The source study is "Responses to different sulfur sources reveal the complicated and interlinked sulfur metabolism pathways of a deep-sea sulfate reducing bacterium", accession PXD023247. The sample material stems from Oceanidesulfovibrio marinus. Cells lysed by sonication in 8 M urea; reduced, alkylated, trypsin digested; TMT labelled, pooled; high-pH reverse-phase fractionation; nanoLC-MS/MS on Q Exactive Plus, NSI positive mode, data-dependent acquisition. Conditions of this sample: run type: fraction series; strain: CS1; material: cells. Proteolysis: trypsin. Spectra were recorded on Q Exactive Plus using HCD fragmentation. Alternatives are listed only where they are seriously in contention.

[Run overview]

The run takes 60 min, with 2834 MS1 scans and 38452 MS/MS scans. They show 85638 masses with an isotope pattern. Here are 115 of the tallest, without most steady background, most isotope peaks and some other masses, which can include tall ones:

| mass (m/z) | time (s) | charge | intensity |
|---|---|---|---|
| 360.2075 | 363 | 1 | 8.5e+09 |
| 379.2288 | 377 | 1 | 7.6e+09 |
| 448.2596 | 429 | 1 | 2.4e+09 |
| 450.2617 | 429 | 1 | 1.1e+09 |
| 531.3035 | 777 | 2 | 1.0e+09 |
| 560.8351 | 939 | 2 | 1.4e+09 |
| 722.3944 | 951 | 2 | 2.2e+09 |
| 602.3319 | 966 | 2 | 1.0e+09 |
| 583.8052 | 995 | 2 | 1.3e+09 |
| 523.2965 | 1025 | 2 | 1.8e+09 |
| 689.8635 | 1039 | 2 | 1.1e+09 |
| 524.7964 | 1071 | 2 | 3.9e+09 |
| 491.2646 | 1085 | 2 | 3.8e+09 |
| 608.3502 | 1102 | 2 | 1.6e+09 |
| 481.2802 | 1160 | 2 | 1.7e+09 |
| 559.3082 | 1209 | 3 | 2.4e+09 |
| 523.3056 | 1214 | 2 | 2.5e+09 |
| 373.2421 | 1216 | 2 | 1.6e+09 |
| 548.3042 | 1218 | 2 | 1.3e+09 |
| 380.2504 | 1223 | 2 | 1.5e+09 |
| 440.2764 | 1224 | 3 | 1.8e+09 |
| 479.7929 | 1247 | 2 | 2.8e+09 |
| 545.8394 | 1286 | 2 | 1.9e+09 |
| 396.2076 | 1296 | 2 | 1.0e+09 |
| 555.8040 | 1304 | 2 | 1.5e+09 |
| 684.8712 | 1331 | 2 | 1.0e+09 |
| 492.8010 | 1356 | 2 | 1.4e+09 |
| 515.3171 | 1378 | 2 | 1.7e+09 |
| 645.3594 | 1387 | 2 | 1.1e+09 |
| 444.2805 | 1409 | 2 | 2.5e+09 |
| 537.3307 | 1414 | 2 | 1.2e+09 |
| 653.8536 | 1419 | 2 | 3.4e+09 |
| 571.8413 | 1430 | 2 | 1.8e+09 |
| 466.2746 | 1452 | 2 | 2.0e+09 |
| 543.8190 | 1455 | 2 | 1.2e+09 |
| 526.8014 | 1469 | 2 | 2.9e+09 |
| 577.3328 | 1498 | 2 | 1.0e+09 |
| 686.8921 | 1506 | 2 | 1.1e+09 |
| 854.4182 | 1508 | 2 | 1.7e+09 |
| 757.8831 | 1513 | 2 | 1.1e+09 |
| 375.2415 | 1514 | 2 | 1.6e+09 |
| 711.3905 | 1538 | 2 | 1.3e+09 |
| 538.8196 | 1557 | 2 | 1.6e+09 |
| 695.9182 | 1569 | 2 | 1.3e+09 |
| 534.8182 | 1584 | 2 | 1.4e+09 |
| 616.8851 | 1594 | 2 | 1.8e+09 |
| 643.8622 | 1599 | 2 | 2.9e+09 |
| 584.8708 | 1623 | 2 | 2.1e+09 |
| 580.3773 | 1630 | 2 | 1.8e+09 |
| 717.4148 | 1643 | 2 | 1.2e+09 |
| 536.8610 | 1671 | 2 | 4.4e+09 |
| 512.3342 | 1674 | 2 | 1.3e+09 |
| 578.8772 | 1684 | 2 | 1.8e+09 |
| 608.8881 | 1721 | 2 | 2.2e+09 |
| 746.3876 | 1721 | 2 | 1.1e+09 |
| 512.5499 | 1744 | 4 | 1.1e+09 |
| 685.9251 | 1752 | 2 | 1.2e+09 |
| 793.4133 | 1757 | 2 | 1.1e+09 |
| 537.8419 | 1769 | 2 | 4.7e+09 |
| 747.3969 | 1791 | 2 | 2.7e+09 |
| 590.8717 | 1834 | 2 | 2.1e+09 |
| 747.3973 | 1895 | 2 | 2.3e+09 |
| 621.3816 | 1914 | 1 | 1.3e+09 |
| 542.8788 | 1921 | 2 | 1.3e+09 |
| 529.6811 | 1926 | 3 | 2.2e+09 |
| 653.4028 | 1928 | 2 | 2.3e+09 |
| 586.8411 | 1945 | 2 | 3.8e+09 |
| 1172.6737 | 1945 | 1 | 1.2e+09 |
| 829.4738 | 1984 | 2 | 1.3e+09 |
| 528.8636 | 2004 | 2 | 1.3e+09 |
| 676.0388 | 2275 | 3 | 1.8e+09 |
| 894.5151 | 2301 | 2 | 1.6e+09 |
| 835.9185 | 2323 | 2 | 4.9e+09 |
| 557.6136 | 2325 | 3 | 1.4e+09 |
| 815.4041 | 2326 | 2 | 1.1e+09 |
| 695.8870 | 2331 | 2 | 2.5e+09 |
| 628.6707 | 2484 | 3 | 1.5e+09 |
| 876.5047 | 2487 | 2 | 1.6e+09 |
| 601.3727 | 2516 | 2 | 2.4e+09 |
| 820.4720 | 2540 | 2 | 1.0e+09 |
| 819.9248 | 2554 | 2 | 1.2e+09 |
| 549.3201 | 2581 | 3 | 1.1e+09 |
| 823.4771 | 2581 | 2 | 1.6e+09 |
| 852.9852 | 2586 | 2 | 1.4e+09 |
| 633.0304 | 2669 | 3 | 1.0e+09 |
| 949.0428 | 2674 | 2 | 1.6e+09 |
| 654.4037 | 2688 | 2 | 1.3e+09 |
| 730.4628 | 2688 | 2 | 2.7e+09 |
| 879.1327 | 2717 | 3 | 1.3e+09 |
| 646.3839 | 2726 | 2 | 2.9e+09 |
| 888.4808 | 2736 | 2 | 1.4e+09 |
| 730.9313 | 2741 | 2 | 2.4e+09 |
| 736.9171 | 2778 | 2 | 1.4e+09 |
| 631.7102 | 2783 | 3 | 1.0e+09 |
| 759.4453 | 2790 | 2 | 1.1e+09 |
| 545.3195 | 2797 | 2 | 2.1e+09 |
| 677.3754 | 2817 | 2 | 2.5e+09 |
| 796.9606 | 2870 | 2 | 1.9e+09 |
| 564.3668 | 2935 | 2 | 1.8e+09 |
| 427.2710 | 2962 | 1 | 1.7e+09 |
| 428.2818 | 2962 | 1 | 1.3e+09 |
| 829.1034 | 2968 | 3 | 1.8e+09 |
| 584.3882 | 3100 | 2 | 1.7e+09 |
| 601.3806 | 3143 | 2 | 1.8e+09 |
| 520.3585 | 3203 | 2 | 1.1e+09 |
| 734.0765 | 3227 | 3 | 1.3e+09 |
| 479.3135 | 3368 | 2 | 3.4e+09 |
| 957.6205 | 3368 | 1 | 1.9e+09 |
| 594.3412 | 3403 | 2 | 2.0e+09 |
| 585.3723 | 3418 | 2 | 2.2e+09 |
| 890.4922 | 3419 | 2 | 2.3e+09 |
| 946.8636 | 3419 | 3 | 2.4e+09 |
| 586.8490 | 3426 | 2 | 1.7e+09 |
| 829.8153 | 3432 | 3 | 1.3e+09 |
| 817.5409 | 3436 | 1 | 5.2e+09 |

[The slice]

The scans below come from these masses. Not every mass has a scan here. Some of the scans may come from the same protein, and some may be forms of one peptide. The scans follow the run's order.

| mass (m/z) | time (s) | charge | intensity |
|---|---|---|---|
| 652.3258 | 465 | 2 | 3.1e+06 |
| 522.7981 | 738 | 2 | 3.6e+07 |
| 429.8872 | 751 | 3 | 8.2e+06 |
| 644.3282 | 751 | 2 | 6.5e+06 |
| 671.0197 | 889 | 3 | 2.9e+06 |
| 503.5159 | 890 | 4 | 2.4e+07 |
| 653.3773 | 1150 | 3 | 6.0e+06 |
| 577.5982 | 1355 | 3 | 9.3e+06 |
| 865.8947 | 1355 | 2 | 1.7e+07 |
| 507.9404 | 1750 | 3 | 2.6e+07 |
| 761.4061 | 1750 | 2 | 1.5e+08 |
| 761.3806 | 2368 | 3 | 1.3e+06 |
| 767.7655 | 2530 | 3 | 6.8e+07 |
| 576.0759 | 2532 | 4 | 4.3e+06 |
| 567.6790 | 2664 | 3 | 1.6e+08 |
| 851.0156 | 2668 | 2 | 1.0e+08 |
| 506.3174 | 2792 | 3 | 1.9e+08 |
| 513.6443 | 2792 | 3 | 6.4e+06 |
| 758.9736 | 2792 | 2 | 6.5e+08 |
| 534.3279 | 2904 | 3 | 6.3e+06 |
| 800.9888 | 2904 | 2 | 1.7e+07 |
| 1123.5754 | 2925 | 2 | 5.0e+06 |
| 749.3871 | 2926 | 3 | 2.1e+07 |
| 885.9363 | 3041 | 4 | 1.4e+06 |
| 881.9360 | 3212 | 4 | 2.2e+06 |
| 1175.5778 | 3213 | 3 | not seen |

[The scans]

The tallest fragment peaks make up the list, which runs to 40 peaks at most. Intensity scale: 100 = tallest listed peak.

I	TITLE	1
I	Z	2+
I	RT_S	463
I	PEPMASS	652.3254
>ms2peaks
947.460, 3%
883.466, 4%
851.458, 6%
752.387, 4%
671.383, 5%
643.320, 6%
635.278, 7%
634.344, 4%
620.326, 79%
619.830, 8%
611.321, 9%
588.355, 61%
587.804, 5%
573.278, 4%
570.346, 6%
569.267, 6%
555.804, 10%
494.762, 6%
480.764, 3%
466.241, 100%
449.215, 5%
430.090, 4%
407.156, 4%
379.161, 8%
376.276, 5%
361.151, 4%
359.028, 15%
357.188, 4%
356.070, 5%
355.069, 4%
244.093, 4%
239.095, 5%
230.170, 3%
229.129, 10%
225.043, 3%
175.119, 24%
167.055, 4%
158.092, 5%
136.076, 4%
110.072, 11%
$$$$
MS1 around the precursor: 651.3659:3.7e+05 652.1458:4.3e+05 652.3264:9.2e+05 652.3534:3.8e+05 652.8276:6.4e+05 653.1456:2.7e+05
Sequence: EARPDAIM[Oxidation]ATGR
How sure: 65%
What each peak is:
y1-NH3 158.092
y1 175.119
b3 357.188
y11-CH4SO++ 555.804
b5 569.267
y11++ 587.804
precursor-CH4SO++ 620.326
precursor-H2O++ 643.320
y7-CH4SO 671.383
y9-CH4SO 883.466
y9 947.460

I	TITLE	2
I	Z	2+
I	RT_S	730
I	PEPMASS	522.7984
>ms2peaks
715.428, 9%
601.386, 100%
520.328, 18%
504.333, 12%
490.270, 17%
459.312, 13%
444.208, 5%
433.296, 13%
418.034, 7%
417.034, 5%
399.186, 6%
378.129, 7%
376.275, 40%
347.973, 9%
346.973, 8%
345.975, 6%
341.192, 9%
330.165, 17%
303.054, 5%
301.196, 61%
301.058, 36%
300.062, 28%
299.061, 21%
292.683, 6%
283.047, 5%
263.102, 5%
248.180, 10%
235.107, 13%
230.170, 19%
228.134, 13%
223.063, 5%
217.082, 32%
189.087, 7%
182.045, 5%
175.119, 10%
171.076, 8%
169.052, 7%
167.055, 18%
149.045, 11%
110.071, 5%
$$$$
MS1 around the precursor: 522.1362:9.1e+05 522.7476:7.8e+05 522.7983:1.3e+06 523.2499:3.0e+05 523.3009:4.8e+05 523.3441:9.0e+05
Sequence: TDLNPQK[TMT6plex]
How sure: 98%
What each peak is:
a2 189.087
b2 217.082
whole tag 230.170
b3 330.165
y1 376.275
b4 444.208
y2 504.333
y3 601.386
y4 715.428

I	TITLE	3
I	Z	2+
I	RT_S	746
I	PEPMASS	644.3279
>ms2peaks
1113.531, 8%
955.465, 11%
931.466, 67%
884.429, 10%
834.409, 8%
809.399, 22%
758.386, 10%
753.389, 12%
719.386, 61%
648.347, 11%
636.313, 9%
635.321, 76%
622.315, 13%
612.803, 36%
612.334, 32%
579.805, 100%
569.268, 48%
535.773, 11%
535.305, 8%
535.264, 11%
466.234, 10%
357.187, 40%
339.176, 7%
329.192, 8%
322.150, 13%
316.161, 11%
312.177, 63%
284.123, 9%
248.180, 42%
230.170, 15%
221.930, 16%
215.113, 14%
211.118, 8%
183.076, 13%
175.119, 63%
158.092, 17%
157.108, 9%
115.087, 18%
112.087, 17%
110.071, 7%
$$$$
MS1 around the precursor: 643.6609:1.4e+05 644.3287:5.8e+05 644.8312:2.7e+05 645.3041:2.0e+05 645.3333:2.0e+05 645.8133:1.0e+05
Sequence: EARPDAIMATGR
How sure: 99%
What each peak is:
immonium R-NH3 112.087
y1-H2O 157.108
y1-NH3 158.092
y1 175.119
b2-H2O 183.076
y2-NH3 215.113
int PDA 284.123
y3-NH3 316.161
a3 329.192
b3-H2O 339.176
b3 357.187
y9++ 466.234
y5 535.264
y10-NH3++ 535.773
b5 569.268
y11++ 579.805
precursor-H2O++ 635.321
y6 648.347
y7 719.386
b7 753.389
y8 834.409
b8 884.429
y9 931.466
b9 955.465
b11 1113.531

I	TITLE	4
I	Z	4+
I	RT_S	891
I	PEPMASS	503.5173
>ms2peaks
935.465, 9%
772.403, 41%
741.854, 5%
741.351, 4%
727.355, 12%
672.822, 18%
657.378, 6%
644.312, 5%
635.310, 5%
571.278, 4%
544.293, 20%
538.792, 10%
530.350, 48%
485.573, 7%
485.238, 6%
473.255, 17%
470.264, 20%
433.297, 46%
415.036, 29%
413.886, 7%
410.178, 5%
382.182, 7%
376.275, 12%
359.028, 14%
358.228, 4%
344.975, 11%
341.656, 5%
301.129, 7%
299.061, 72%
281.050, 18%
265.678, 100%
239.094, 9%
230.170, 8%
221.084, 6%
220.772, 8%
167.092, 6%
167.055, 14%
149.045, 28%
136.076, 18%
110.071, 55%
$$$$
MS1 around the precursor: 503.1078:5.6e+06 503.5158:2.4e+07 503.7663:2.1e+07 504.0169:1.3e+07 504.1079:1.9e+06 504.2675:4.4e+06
Sequence: [TMT6plex]-QDALDYHSQGHPGK[TMT6plex]
How sure: 99%
What each peak is:
immonium H 110.071
immonium Y 136.076
whole tag 230.170
y3++ 265.678
int YH 301.129
b1 358.228
y1 376.275
int HSQG 410.178
y9+++ 413.886
y2 433.297
y7++ 470.264
b2 473.255
y3 530.350
y8++ 538.792
b3 544.293
b8-H2O++ 571.278
b9-H2O++ 635.310
b9++ 644.312
b4 657.378
b10++ 672.822
b11++ 741.351
b11++ iso1 741.854
b5 772.403
b6 935.465

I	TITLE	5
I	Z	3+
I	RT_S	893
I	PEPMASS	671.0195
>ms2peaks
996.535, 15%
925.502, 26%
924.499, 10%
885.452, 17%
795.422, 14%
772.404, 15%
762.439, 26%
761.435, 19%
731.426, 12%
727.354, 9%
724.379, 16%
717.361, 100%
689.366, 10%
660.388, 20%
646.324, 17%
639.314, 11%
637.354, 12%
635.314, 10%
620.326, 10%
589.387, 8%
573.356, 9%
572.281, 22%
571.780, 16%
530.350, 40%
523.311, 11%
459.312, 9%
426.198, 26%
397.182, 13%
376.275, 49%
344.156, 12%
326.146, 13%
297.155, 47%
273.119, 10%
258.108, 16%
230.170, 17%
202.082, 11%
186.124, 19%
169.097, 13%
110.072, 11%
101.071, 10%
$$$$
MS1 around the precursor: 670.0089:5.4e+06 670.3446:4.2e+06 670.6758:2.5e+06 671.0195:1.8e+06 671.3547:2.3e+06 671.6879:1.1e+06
The same neutral mass as scan 4, in a different charge state and at about the same time. The peaks in common include that scan's b5, y1 and y3.
Sequence: [TMT6plex]-QDALDYHSQGHPGK[TMT6plex]
How sure: 60%
What each peak is:
immonium Q 101.071
immonium H 110.072
whole tag 230.170
int SQG 273.119
y1 376.275
y3 530.350
b8-NH3++ 571.780
b8-NH3++ iso1 572.281
y9++ 620.326
b9-H2O++ 635.314
b5 772.404
Probable co-eluting peptide: [TMT6plex]-GEETAPAQEAASNM[Oxidation]K[TMT6plex]/3 at m/z 670.01, with y2 523.311, y3 637.354, b4 646.324, b5 717.361, y5 795.422, b7 885.452

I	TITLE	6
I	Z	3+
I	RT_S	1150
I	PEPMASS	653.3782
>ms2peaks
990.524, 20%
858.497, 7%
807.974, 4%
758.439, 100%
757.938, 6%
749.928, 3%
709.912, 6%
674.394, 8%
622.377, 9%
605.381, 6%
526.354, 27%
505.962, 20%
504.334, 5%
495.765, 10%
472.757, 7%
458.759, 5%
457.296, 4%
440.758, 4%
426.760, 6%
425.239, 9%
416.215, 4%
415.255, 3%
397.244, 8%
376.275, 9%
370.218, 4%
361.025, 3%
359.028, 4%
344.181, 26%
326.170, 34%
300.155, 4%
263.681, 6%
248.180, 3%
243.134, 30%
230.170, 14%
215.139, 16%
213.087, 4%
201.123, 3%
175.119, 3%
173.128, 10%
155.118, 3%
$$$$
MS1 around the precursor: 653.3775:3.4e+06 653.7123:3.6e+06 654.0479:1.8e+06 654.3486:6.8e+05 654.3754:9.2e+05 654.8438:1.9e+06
Sequence: LETVPAK[TMT6plex]PC[Carbamidomethyl]QTQK[TMT6plex]
How sure: 99%
What each peak is:
int TV-CO 173.128
int TV 201.123
a2 215.139
whole tag 230.170
b2 243.134
b3-H2O 326.170
b3 344.181
y1 376.275
b4-H2O 425.239
y6++ 495.765
y2 504.334
int PAK[TMT6plex] 526.354
y3 605.381
y7++ 674.394
y8++ 709.912
y9-NH3++ 749.928
y9++ 758.439
y10++ 807.974
y11++ 858.497
y6 990.524

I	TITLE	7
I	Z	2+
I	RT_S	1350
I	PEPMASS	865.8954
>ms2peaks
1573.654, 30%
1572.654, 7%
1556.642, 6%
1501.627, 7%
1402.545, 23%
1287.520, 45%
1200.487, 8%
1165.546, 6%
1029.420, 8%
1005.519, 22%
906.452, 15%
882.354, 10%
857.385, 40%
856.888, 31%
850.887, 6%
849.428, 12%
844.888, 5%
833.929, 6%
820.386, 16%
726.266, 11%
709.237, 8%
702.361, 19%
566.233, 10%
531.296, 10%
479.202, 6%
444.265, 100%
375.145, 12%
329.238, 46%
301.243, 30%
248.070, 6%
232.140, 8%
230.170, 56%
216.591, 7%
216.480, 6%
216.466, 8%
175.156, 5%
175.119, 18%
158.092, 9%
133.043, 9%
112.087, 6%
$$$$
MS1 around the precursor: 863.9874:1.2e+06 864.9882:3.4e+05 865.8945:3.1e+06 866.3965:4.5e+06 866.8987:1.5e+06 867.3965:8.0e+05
Sequence: [TMT6plex]-VDSGNFGVC[Carbamidomethyl]SSC[Carbamidomethyl]GR
How sure: 99%
What each peak is:
immonium R-NH3 112.087
immonium C(cam) 133.043
y1-NH3 158.092
y1 175.119
whole tag 230.170
y2 232.140
int C[Carbamidomethyl]S 248.070
a1 301.243
b1 329.238
y3-NH3 375.145
b2 444.265
y4 479.202
b3 531.296
y5 566.233
b5 702.361
y6-NH3 709.237
y6 726.266
b6 849.428
precursor-H2O++ 856.888
precursor-NH3++ 857.385
y8 882.354
b7 906.452
b8 1005.519
y9 1029.420
b9 1165.546
y11 1200.487
y12 1287.520
y13 1402.545

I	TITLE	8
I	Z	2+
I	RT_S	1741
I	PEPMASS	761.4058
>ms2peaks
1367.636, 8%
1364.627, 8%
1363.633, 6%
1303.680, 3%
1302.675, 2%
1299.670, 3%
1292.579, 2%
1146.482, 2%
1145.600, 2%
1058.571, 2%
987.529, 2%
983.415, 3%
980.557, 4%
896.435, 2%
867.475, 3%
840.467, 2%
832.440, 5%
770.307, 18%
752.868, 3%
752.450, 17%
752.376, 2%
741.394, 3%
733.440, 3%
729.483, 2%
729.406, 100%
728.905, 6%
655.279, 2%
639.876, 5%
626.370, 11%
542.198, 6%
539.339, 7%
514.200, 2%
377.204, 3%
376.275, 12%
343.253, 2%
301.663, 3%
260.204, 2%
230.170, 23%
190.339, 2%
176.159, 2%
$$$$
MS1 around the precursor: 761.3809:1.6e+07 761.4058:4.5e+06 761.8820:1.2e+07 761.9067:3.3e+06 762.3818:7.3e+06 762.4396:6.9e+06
Sequence: [TMT6plex]-M[Oxidation]SAFVDSYK[TMT6plex]
How sure: 99%
What each peak is:
whole tag 230.170
y1 376.275
b1 377.204
y2 539.339
y3 626.370
precursor-CH4SO++ 729.406
y4 741.394
b6-CH4SO 832.440
y5 840.467
b6 896.435
y6 987.529
y7 1058.571
y8 1145.600

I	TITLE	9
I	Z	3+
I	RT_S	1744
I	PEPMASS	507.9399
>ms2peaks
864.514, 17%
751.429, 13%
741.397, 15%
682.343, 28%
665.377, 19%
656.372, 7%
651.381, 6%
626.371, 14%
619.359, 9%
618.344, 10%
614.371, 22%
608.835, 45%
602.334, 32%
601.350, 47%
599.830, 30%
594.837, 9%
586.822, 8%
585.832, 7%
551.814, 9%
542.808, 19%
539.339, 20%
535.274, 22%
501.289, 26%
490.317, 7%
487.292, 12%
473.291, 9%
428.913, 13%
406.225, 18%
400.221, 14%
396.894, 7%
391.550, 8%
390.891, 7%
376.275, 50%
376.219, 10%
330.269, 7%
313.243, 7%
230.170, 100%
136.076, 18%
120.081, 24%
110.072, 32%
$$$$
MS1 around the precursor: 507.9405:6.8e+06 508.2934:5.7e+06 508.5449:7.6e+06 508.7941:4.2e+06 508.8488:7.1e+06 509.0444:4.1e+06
Same neutral mass as scan 8, at another charge and at about the same time. Recurring here: scan 8's y1, y2, y3 and y4.
Sequence: [TMT6plex]-M[Oxidation]SAFVDSYK[TMT6plex]
How sure: 99%
What each peak is:
immonium F 120.081
immonium Y 136.076
whole tag 230.170
y1 376.275
b3 535.274
y2 539.339
b4-CH4SO 618.344
y3 626.371
b4 682.343
y4 741.397

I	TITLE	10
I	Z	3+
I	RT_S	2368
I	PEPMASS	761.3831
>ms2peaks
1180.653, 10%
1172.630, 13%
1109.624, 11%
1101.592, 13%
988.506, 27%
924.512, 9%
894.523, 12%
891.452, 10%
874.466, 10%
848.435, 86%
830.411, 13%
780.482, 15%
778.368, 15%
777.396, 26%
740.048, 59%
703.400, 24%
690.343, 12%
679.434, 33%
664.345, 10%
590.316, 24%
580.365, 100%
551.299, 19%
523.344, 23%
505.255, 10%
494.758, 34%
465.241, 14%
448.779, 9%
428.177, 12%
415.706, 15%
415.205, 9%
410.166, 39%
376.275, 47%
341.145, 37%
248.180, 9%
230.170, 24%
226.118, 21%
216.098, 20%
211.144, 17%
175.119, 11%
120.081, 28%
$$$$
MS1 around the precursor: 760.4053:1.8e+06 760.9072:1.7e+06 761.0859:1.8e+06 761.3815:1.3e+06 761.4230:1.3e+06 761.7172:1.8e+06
Sequence: [TMT6plex]-RLEAM[Oxidation]PW[Dioxidation]TELC[Carbamidomethyl]IVC[Carbamidomethyl]AR
How sure: 35%
What each peak is:
y1 175.119
whole tag 230.170
y4 505.255
precursor-CH4SO+++ 740.048
y6 778.368
y7 891.452

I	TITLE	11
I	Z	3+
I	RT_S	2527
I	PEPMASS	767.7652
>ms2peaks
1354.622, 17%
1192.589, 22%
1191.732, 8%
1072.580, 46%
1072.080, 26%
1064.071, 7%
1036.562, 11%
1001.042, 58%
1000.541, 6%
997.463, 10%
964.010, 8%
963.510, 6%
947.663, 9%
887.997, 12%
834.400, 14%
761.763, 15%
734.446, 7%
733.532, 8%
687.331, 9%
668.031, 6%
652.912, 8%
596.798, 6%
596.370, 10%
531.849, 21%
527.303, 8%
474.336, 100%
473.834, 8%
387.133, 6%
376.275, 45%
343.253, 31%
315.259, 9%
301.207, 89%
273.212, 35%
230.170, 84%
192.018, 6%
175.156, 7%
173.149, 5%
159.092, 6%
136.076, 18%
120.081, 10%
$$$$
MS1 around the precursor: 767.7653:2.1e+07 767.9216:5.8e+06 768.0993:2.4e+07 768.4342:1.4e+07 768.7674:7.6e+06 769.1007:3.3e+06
Sequence: [TMT6plex]-APEC[Carbamidomethyl]FYIEDTLK[TMT6plex]K[TMT6plex]
How sure: 99%
What each peak is:
immonium F 120.081
immonium Y 136.076
whole tag 230.170
a1 273.212
b1 301.207
y1 376.275
int PEC[Carbamidomethyl] 387.133
y4++ 474.336
b3 527.303
y5++ 531.849
y6++ 596.370
y7++ 652.912
b4 687.331
y2 733.532
y8++ 734.446
precursor-H2O+++ 761.763
b5 834.400
y10++ 887.997
y4 947.663
b12++ 963.510
b12++ iso1 964.010
b6 997.463
y12++ 1001.042
y6 1191.732
b9 1354.622

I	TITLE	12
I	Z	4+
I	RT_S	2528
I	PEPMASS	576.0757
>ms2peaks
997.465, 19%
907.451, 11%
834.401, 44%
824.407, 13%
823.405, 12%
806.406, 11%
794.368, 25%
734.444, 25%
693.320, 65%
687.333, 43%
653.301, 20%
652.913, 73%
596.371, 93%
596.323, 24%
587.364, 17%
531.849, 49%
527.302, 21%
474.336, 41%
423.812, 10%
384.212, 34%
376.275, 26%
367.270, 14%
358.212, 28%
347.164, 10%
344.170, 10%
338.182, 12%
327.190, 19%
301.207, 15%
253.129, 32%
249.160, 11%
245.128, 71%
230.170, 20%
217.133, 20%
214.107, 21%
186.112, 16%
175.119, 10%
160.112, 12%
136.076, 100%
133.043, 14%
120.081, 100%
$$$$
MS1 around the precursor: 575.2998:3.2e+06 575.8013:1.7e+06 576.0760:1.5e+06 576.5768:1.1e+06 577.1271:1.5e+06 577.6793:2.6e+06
The same neutral mass as scan 11, at another charge and at about the same time. Recurring here: that scan's b5, b6, y1, y4++, y5++, y6++, y7++ and y8++.
Sequence: [TMT6plex]-APEC[Carbamidomethyl]FYIEDTLK[TMT6plex]K[TMT6plex]
How sure: 99%
What each peak is:
immonium F 120.081
immonium C(cam) 133.043
immonium Y 136.076
whole tag 230.170
b1 301.207
y2++ 367.270
y1 376.275
y3++ 423.812
y4++ 474.336
b3 527.302
y5++ 531.849
y6-H2O++ 587.364
y6++ 596.371
y7++ 652.913
b4 687.333
y8++ 734.444
a5 806.406
b5 834.401
b6 997.465

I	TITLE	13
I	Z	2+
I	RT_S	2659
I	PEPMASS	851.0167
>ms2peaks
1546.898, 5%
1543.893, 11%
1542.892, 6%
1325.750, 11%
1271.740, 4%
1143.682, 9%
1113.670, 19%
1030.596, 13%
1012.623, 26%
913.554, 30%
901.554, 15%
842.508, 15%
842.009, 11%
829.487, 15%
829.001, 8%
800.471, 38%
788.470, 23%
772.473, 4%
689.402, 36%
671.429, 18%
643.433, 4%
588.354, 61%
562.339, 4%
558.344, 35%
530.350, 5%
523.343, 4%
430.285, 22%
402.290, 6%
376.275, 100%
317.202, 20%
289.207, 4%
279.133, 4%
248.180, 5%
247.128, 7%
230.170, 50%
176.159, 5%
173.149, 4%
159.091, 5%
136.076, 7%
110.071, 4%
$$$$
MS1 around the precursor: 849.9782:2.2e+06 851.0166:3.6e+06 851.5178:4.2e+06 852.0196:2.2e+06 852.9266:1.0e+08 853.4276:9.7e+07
Sequence: [TMT6plex]-SLQLEIVTPDK[TMT6plex]
How sure: 99%
What each peak is:
whole tag 230.170
a1 289.207
b1 317.202
y1 376.275
a2 402.290
b2 430.285
a3 530.350
b3 558.344
y3 588.354
a4 643.433
b4 671.429
y4 689.402
a5 772.473
y5 788.470
b5 800.471
precursor-H2O++ 842.009
precursor-H2O++ iso1 842.508
y6 901.554
b6 913.554
b7 1012.623
y7 1030.596
b8 1113.670
y8 1143.682
y9 1271.740
b10 1325.750

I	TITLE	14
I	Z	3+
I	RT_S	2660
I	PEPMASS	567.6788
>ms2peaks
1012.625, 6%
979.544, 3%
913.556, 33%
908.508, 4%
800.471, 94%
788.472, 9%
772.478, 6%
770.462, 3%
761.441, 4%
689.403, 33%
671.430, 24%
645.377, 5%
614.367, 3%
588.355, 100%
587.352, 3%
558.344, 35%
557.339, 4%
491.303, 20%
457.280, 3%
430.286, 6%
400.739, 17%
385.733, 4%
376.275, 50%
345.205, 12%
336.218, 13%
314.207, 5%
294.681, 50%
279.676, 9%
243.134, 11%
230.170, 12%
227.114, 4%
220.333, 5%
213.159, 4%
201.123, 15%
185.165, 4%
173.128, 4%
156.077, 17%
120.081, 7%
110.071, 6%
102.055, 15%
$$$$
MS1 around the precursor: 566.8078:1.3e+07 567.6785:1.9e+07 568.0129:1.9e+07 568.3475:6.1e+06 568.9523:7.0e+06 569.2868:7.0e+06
Same neutral mass as scan 13, at another charge and at about the same time. Shared peaks include scan 13's b4, b5, b6, b7, y1, y3, y4 and y5.
Sequence: [TMT6plex]-SLQLEIVTPDK[TMT6plex]
How sure: 99%
What each peak is:
immonium E 102.055
int VT-CO 173.128
int IV-CO 185.165
int VT 201.123
int IV 213.159
whole tag 230.170
int LE 243.134
y3++ 294.681
int IVT 314.207
y4++ 345.205
y1 376.275
y5-H2O++ 385.733
b2 430.286
y2 491.303
b3 558.344
y3 588.355
b4 671.430
y4 689.403
y5-H2O 770.462
a5 772.478
y5 788.472
b5 800.471
b6 913.556
b7 1012.625

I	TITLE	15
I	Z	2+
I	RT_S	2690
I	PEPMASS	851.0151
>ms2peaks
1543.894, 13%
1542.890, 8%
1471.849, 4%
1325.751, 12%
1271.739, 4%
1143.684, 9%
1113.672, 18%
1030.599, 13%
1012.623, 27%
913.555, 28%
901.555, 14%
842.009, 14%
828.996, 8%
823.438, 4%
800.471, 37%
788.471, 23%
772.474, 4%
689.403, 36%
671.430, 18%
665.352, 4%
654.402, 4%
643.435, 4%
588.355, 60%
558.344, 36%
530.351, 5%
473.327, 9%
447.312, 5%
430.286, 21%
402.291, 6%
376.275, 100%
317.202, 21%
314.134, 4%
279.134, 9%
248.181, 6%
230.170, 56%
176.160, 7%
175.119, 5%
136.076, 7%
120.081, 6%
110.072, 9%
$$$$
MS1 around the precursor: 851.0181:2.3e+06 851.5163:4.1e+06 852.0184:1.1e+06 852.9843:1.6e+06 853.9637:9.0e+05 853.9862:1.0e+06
The same neutral mass as scan 14, at another charge. The peaks in common include that scan's b4, b5, b6, b7, y1, y3, y4 and y5.
Sequence: [TMT6plex]-SLQLEIVTPDK[TMT6plex]
How sure: 99%
What each peak is:
whole tag 230.170
int TPD 314.134
b1 317.202
y1 376.275
a2 402.291
b2 430.286
a3 530.351
b3 558.344
y3 588.355
a4 643.435
b4-NH3 654.402
b4 671.430
y4 689.403
a5 772.474
y5 788.471
b5 800.471
precursor-H2O++ 842.009
y6 901.555
b6 913.555
b7 1012.623
y7 1030.599
b8 1113.672
y8 1143.684
y9 1271.739
b10 1325.751

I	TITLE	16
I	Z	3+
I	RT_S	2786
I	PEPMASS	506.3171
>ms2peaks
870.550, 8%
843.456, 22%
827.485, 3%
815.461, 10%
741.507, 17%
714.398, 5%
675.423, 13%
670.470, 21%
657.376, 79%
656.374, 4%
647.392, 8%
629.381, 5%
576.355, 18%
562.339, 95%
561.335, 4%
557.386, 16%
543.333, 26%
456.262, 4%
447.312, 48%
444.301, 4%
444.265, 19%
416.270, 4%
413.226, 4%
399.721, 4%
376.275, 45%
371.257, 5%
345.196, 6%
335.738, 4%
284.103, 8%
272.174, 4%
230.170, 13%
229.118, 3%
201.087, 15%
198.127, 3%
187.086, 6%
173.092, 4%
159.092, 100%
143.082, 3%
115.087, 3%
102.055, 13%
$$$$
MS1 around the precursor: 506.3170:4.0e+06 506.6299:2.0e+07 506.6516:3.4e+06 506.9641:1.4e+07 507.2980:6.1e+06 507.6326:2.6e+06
Sequence: [TMT6plex]-ITILAEAAEK[TMT6plex]
How sure: 95%
What each peak is:
immonium E 102.055
whole tag 230.170
y1 376.275
b2 444.301
b3 557.386
y3 576.355
y4-H2O 629.381
y4 647.392
b4 670.470
b5 741.507
b6 870.550
Probable co-eluting peptide: [TMT6plex]-DVVNWLDAK[TMT6plex]/3 at m/z 506.63, with b2 444.265, y2 447.312, b3 543.333, y3 562.339, b4 657.376, y4 675.423, b5 843.456

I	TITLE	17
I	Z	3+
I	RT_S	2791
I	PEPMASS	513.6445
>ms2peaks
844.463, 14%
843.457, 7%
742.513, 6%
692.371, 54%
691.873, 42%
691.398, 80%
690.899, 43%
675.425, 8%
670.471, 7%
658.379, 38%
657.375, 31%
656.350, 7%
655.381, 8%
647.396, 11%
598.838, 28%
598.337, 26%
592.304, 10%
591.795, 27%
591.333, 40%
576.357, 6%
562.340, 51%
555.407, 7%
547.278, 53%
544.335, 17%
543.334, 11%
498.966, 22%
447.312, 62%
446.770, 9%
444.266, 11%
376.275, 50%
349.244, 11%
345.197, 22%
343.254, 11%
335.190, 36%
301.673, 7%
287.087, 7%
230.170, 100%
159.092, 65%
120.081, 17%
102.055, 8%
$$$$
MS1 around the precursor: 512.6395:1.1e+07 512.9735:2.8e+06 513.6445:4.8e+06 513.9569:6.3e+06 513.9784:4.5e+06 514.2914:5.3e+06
Sequence: [TMT6plex]-ITILAEAAEK[TMT6plex], carrying a sodium ion in place of a proton (+21.982 Da) at an undetermined site
How sure: 40%
What each peak is:
immonium E 102.055
whole tag 230.170
b1 343.254
y1 376.275
y3 576.357
y9++ 598.838
y4 647.396
b4 670.471

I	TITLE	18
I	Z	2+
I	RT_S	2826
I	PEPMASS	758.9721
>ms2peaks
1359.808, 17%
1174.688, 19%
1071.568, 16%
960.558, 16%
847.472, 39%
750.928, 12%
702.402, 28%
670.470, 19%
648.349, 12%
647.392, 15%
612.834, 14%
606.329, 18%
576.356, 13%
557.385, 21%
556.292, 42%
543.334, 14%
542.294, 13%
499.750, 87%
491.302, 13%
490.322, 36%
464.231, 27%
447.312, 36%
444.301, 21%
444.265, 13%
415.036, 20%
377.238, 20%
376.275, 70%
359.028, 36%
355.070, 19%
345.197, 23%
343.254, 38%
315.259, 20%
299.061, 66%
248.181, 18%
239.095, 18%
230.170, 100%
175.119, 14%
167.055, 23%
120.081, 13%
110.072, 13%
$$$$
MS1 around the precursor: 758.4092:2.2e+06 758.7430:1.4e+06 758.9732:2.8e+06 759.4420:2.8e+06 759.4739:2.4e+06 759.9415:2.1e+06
The same neutral mass as scan 16, at another charge. Recurring here: scan 16's b2, b3, b4, y1, y3 and y4.
Sequence: [TMT6plex]-ITILAEAAEK[TMT6plex]
How sure: 98%
What each peak is:
whole tag 230.170
a1 315.259
b1 343.254
y1 376.275
b2 444.301
b3 557.385
y3 576.356
y4 647.392
b4 670.470
y6 847.472
y7 960.558
y9 1174.688

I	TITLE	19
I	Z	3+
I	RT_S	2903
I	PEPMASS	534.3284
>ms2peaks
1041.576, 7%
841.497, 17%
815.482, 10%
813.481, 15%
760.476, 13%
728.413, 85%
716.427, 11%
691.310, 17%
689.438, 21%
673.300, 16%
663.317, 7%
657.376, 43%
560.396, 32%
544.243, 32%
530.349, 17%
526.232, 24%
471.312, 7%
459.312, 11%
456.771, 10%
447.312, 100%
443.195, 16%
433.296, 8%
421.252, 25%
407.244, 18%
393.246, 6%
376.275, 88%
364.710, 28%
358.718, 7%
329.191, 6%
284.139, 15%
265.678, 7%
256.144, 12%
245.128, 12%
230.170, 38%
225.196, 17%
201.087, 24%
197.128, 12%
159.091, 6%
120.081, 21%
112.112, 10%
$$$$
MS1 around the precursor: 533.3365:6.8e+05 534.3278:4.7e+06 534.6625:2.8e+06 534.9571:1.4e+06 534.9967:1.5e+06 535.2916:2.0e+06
Sequence: [TMT6plex]-VAAAN[Deamidated]ALAELAK[TMT6plex]
How sure: 98%
What each peak is:
int AE 201.087
whole tag 230.170
y1 376.275
y2 447.312
b3 471.312
y3 560.396
b5 657.376
y4 689.438
b6 728.413
y5 760.476
b7 841.497
b9 1041.576

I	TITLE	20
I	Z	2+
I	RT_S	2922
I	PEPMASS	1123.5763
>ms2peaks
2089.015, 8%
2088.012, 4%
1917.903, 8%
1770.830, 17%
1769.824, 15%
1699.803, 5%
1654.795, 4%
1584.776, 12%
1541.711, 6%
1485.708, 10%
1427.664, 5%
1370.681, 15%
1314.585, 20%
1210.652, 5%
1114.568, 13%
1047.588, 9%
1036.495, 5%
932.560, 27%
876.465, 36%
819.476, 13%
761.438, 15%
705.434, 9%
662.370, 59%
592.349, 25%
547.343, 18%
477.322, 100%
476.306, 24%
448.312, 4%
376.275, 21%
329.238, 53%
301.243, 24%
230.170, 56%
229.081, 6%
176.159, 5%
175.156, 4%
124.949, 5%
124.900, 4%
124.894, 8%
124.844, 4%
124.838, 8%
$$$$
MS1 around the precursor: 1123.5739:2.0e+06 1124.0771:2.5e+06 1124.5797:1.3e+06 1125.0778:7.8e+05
Sequence: [TMT6plex]-VFADVDC[Carbamidomethyl]YDLNIDTK[TMT6plex]
How sure: 99%
What each peak is:
whole tag 230.170
a1 301.243
b1 329.238
y1 376.275
a2 448.312
b2 476.306
y2 477.322
b3 547.343
y3 592.349
b4 662.370
y4 705.434
b5 761.438
y5 819.476
b6 876.465
y6 932.560
b7 1036.495
y7 1047.588
precursor-H2O++ 1114.568
y8 1210.652
b9 1314.585
y9 1370.681
b10 1427.664
y10 1485.708
b11 1541.711
y11 1584.776
b12 1654.795
y12 1699.803
b13 1769.824
y13 1770.830
y14 1917.903

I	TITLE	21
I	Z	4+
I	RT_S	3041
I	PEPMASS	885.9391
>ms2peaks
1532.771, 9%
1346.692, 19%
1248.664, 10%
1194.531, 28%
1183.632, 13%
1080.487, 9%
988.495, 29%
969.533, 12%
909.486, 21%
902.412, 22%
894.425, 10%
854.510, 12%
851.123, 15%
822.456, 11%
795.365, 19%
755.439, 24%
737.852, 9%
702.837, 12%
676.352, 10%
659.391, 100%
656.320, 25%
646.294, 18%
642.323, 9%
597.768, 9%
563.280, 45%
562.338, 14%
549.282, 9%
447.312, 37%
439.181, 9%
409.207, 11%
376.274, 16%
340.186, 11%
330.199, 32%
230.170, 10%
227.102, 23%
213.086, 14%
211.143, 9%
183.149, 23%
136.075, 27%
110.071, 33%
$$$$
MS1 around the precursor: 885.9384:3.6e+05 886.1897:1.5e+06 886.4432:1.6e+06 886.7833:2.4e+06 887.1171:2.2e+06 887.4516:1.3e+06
Sequence: [TMT6plex]-EM[Oxidation]VASMGENPIIFAC[Carbamidomethyl]ANPDPEISYPDAK[TMT6plex]
How sure: 85%
What each peak is:
immonium Y 136.075
int PI-CO 183.149
int PI 211.143
int PD 213.086
int PE 227.102
whole tag 230.170
y4++ 330.199
int PEI 340.186
y1 376.274
int PDPE 439.181
y2 447.312
y3 562.338
y4 659.391
b4 676.352
y5 822.456
b6 894.425
y6 909.486
b8 1080.487
b9 1194.531
y9 1248.664

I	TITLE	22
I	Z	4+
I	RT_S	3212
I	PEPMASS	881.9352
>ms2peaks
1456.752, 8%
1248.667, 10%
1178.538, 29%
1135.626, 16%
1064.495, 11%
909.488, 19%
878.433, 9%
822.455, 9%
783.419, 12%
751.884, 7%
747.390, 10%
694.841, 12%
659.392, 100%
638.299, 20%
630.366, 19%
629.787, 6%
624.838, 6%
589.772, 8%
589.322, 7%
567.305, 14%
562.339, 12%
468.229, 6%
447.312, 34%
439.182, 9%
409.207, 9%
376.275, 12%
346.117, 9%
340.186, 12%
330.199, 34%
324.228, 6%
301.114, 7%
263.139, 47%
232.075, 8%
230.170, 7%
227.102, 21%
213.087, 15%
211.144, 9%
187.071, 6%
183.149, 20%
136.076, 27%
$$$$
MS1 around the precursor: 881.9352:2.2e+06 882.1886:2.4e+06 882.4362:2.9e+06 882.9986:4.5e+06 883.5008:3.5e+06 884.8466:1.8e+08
Compared with scan 21, this peptide measures about 16.02 Da lighter. Recurring here: scan 21's y1, y2, y3, y4, y4++, y5, y6 and y9. Moved by the same mass: that scan's b8 to 1064.495, b9 to 1178.538.
Sequence: [TMT6plex]-EMVASMGENPIIFAC[Carbamidomethyl]ANPDPEISYPDAK[TMT6plex]
How sure: 90%
What each peak is:
immonium Y 136.076
int PI-CO 183.149
int GE 187.071
int PI 211.144
int PD 213.087
int PE 227.102
whole tag 230.170
int AC[Carbamidomethyl] 232.075
int GEN 301.114
int PII 324.228
y4++ 330.199
int PEI 340.186
int C[Carbamidomethyl]AN 346.117
y1 376.275
int PDPE 439.182
y2 447.312
y3 562.339
y8-H2O++ 567.305
b3 589.322
y9++ 624.838
y4 659.392
b5 747.390
y5 822.455
b6 878.433
y6 909.488
b8 1064.495
b9 1178.538
y9 1248.667

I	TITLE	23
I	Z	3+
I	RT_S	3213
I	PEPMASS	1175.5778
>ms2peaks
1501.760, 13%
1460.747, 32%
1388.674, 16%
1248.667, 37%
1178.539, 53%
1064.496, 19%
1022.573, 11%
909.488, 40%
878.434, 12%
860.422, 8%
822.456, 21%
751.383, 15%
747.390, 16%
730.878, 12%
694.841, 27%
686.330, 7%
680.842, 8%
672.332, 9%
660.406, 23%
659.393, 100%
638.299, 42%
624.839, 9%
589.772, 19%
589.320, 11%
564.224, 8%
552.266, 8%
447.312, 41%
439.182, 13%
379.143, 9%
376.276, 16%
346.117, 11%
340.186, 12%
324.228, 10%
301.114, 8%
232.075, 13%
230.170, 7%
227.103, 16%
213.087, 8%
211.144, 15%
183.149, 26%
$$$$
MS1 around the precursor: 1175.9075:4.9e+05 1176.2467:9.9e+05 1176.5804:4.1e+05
Same neutral mass as scan 22, at another charge and at about the same time. The peaks in common include that scan's b9, y1, y2, y4, y5, y6, y9 and y9++.
Sequence: [TMT6plex]-EMVASMGENPIIFAC[Carbamidomethyl]ANPDPEISYPDAK[TMT6plex]
How sure: 99%
What each peak is:
int PI-CO 183.149
int PI 211.144
int PD 213.087
int PE 227.103
whole tag 230.170
int AC[Carbamidomethyl] 232.075
int GEN 301.114
int PII 324.228
int PEI 340.186
int C[Carbamidomethyl]AN 346.117
y1 376.276
int FAC[Carbamidomethyl] 379.143
int PDPE 439.182
y2 447.312
int PDPEI 552.266
b3 589.320
y9++ 624.839
y4 659.393
y11++ 730.878
b5 747.390
y5 822.456
b6-H2O 860.422
b6 878.434
y6 909.488
y7 1022.573
b8 1064.496
b9 1178.539
y9 1248.667
b11 1388.674
y11 1460.747
b12 1501.760

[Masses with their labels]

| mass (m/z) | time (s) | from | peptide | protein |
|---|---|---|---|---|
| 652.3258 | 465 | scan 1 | EARPDAIM[Oxidation]ATGR (uncertain) | Malate dehydrogenase (A0ABX6NIA6), if the peptide is right |
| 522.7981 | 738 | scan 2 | TDLNPQK[TMT6plex] | Malate dehydrogenase (A0ABX6NIA6) |
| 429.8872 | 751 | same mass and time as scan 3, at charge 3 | EARPDAIMATGR | Malate dehydrogenase (A0ABX6NIA6) |
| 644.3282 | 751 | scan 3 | EARPDAIMATGR | Malate dehydrogenase (A0ABX6NIA6) |
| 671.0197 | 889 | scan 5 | [TMT6plex]-QDALDYHSQGHPGK[TMT6plex] (uncertain) | Malate dehydrogenase (A0ABX6NIA6), if the peptide is right |
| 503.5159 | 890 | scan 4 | [TMT6plex]-QDALDYHSQGHPGK[TMT6plex] | Malate dehydrogenase (A0ABX6NIA6) |
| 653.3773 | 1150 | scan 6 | LETVPAK[TMT6plex]PC[Carbamidomethyl]QTQK[TMT6plex] | Malate dehydrogenase (A0ABX6NIA6) |
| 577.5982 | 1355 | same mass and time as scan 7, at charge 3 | [TMT6plex]-VDSGNFGVC[Carbamidomethyl]SSC[Carbamidomethyl]GR | Zinc finger DksA/TraR C4-type domain-containing protein (A0ABX6NHC0) |
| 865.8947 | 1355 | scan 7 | [TMT6plex]-VDSGNFGVC[Carbamidomethyl]SSC[Carbamidomethyl]GR | Zinc finger DksA/TraR C4-type domain-containing protein (A0ABX6NHC0) |
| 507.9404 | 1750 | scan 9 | [TMT6plex]-M[Oxidation]SAFVDSYK[TMT6plex] | Malate dehydrogenase (A0ABX6NIA6) |
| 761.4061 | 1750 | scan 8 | [TMT6plex]-M[Oxidation]SAFVDSYK[TMT6plex] | Malate dehydrogenase (A0ABX6NIA6) |
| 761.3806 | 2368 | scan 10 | [TMT6plex]-RLEAM[Oxidation]PW[Dioxidation]TELC[Carbamidomethyl]IVC[Carbamidomethyl]AR (only a guess) | Zinc finger DksA/TraR C4-type domain-containing protein (A0ABX6NHC0), if the peptide is right |
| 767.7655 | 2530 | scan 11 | [TMT6plex]-APEC[Carbamidomethyl]FYIEDTLK[TMT6plex]K[TMT6plex] | Malate dehydrogenase (A0ABX6NIA6) |
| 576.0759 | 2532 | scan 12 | [TMT6plex]-APEC[Carbamidomethyl]FYIEDTLK[TMT6plex]K[TMT6plex] | Malate dehydrogenase (A0ABX6NIA6) |
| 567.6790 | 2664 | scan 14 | [TMT6plex]-SLQLEIVTPDK[TMT6plex] | atpC |
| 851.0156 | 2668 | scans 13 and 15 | [TMT6plex]-SLQLEIVTPDK[TMT6plex] | atpC |
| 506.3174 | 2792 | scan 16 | [TMT6plex]-ITILAEAAEK[TMT6plex] | atpC |
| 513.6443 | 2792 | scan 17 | [TMT6plex]-ITILAEAAEK[TMT6plex] + a sodium ion in place of a proton (+21.982 Da) (site open) (only a guess) | atpC, if the peptide is right |
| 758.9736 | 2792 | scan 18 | [TMT6plex]-ITILAEAAEK[TMT6plex] | atpC |
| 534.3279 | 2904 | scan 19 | [TMT6plex]-VAAAN[Deamidated]ALAELAK[TMT6plex] | Malate dehydrogenase (A0ABX6NIA6) |
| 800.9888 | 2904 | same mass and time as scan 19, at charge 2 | [TMT6plex]-VAAAN[Deamidated]ALAELAK[TMT6plex] | Malate dehydrogenase (A0ABX6NIA6) |
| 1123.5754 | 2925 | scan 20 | [TMT6plex]-VFADVDC[Carbamidomethyl]YDLNIDTK[TMT6plex] | Malate dehydrogenase (A0ABX6NIA6) |
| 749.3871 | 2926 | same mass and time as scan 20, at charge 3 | [TMT6plex]-VFADVDC[Carbamidomethyl]YDLNIDTK[TMT6plex] | Malate dehydrogenase (A0ABX6NIA6) |
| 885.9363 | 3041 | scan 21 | [TMT6plex]-EM[Oxidation]VASMGENPIIFAC[Carbamidomethyl]ANPDPEISYPDAK[TMT6plex] | Malate dehydrogenase (A0ABX6NIA6) |
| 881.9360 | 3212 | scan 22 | [TMT6plex]-EMVASMGENPIIFAC[Carbamidomethyl]ANPDPEISYPDAK[TMT6plex] | Malate dehydrogenase (A0ABX6NIA6) |
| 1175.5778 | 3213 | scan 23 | [TMT6plex]-EMVASMGENPIIFAC[Carbamidomethyl]ANPDPEISYPDAK[TMT6plex] | Malate dehydrogenase (A0ABX6NIA6) |

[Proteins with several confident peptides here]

- Scans 2, 3, 4, 6, 8, 9, 11, 12, 19, 20, 21, 22 and 23: 9 peptides of Malate dehydrogenase (E8L03_13895, A0ABX6NIA6). These scans cover residues 7-33, 100-114, 140-152, 230-236, 270-309, 343-354 and 429-437 of its 440 residues. Scans 1 and 5 may belong here too.
- Scans 13, 14, 15, 16 and 18: 2 peptides of ATP synthase epsilon chain (atpC, A0A6P1ZNR2). These scans cover residues 4-14 and 76-85 of its 134 residues. Scan 17 may belong here too.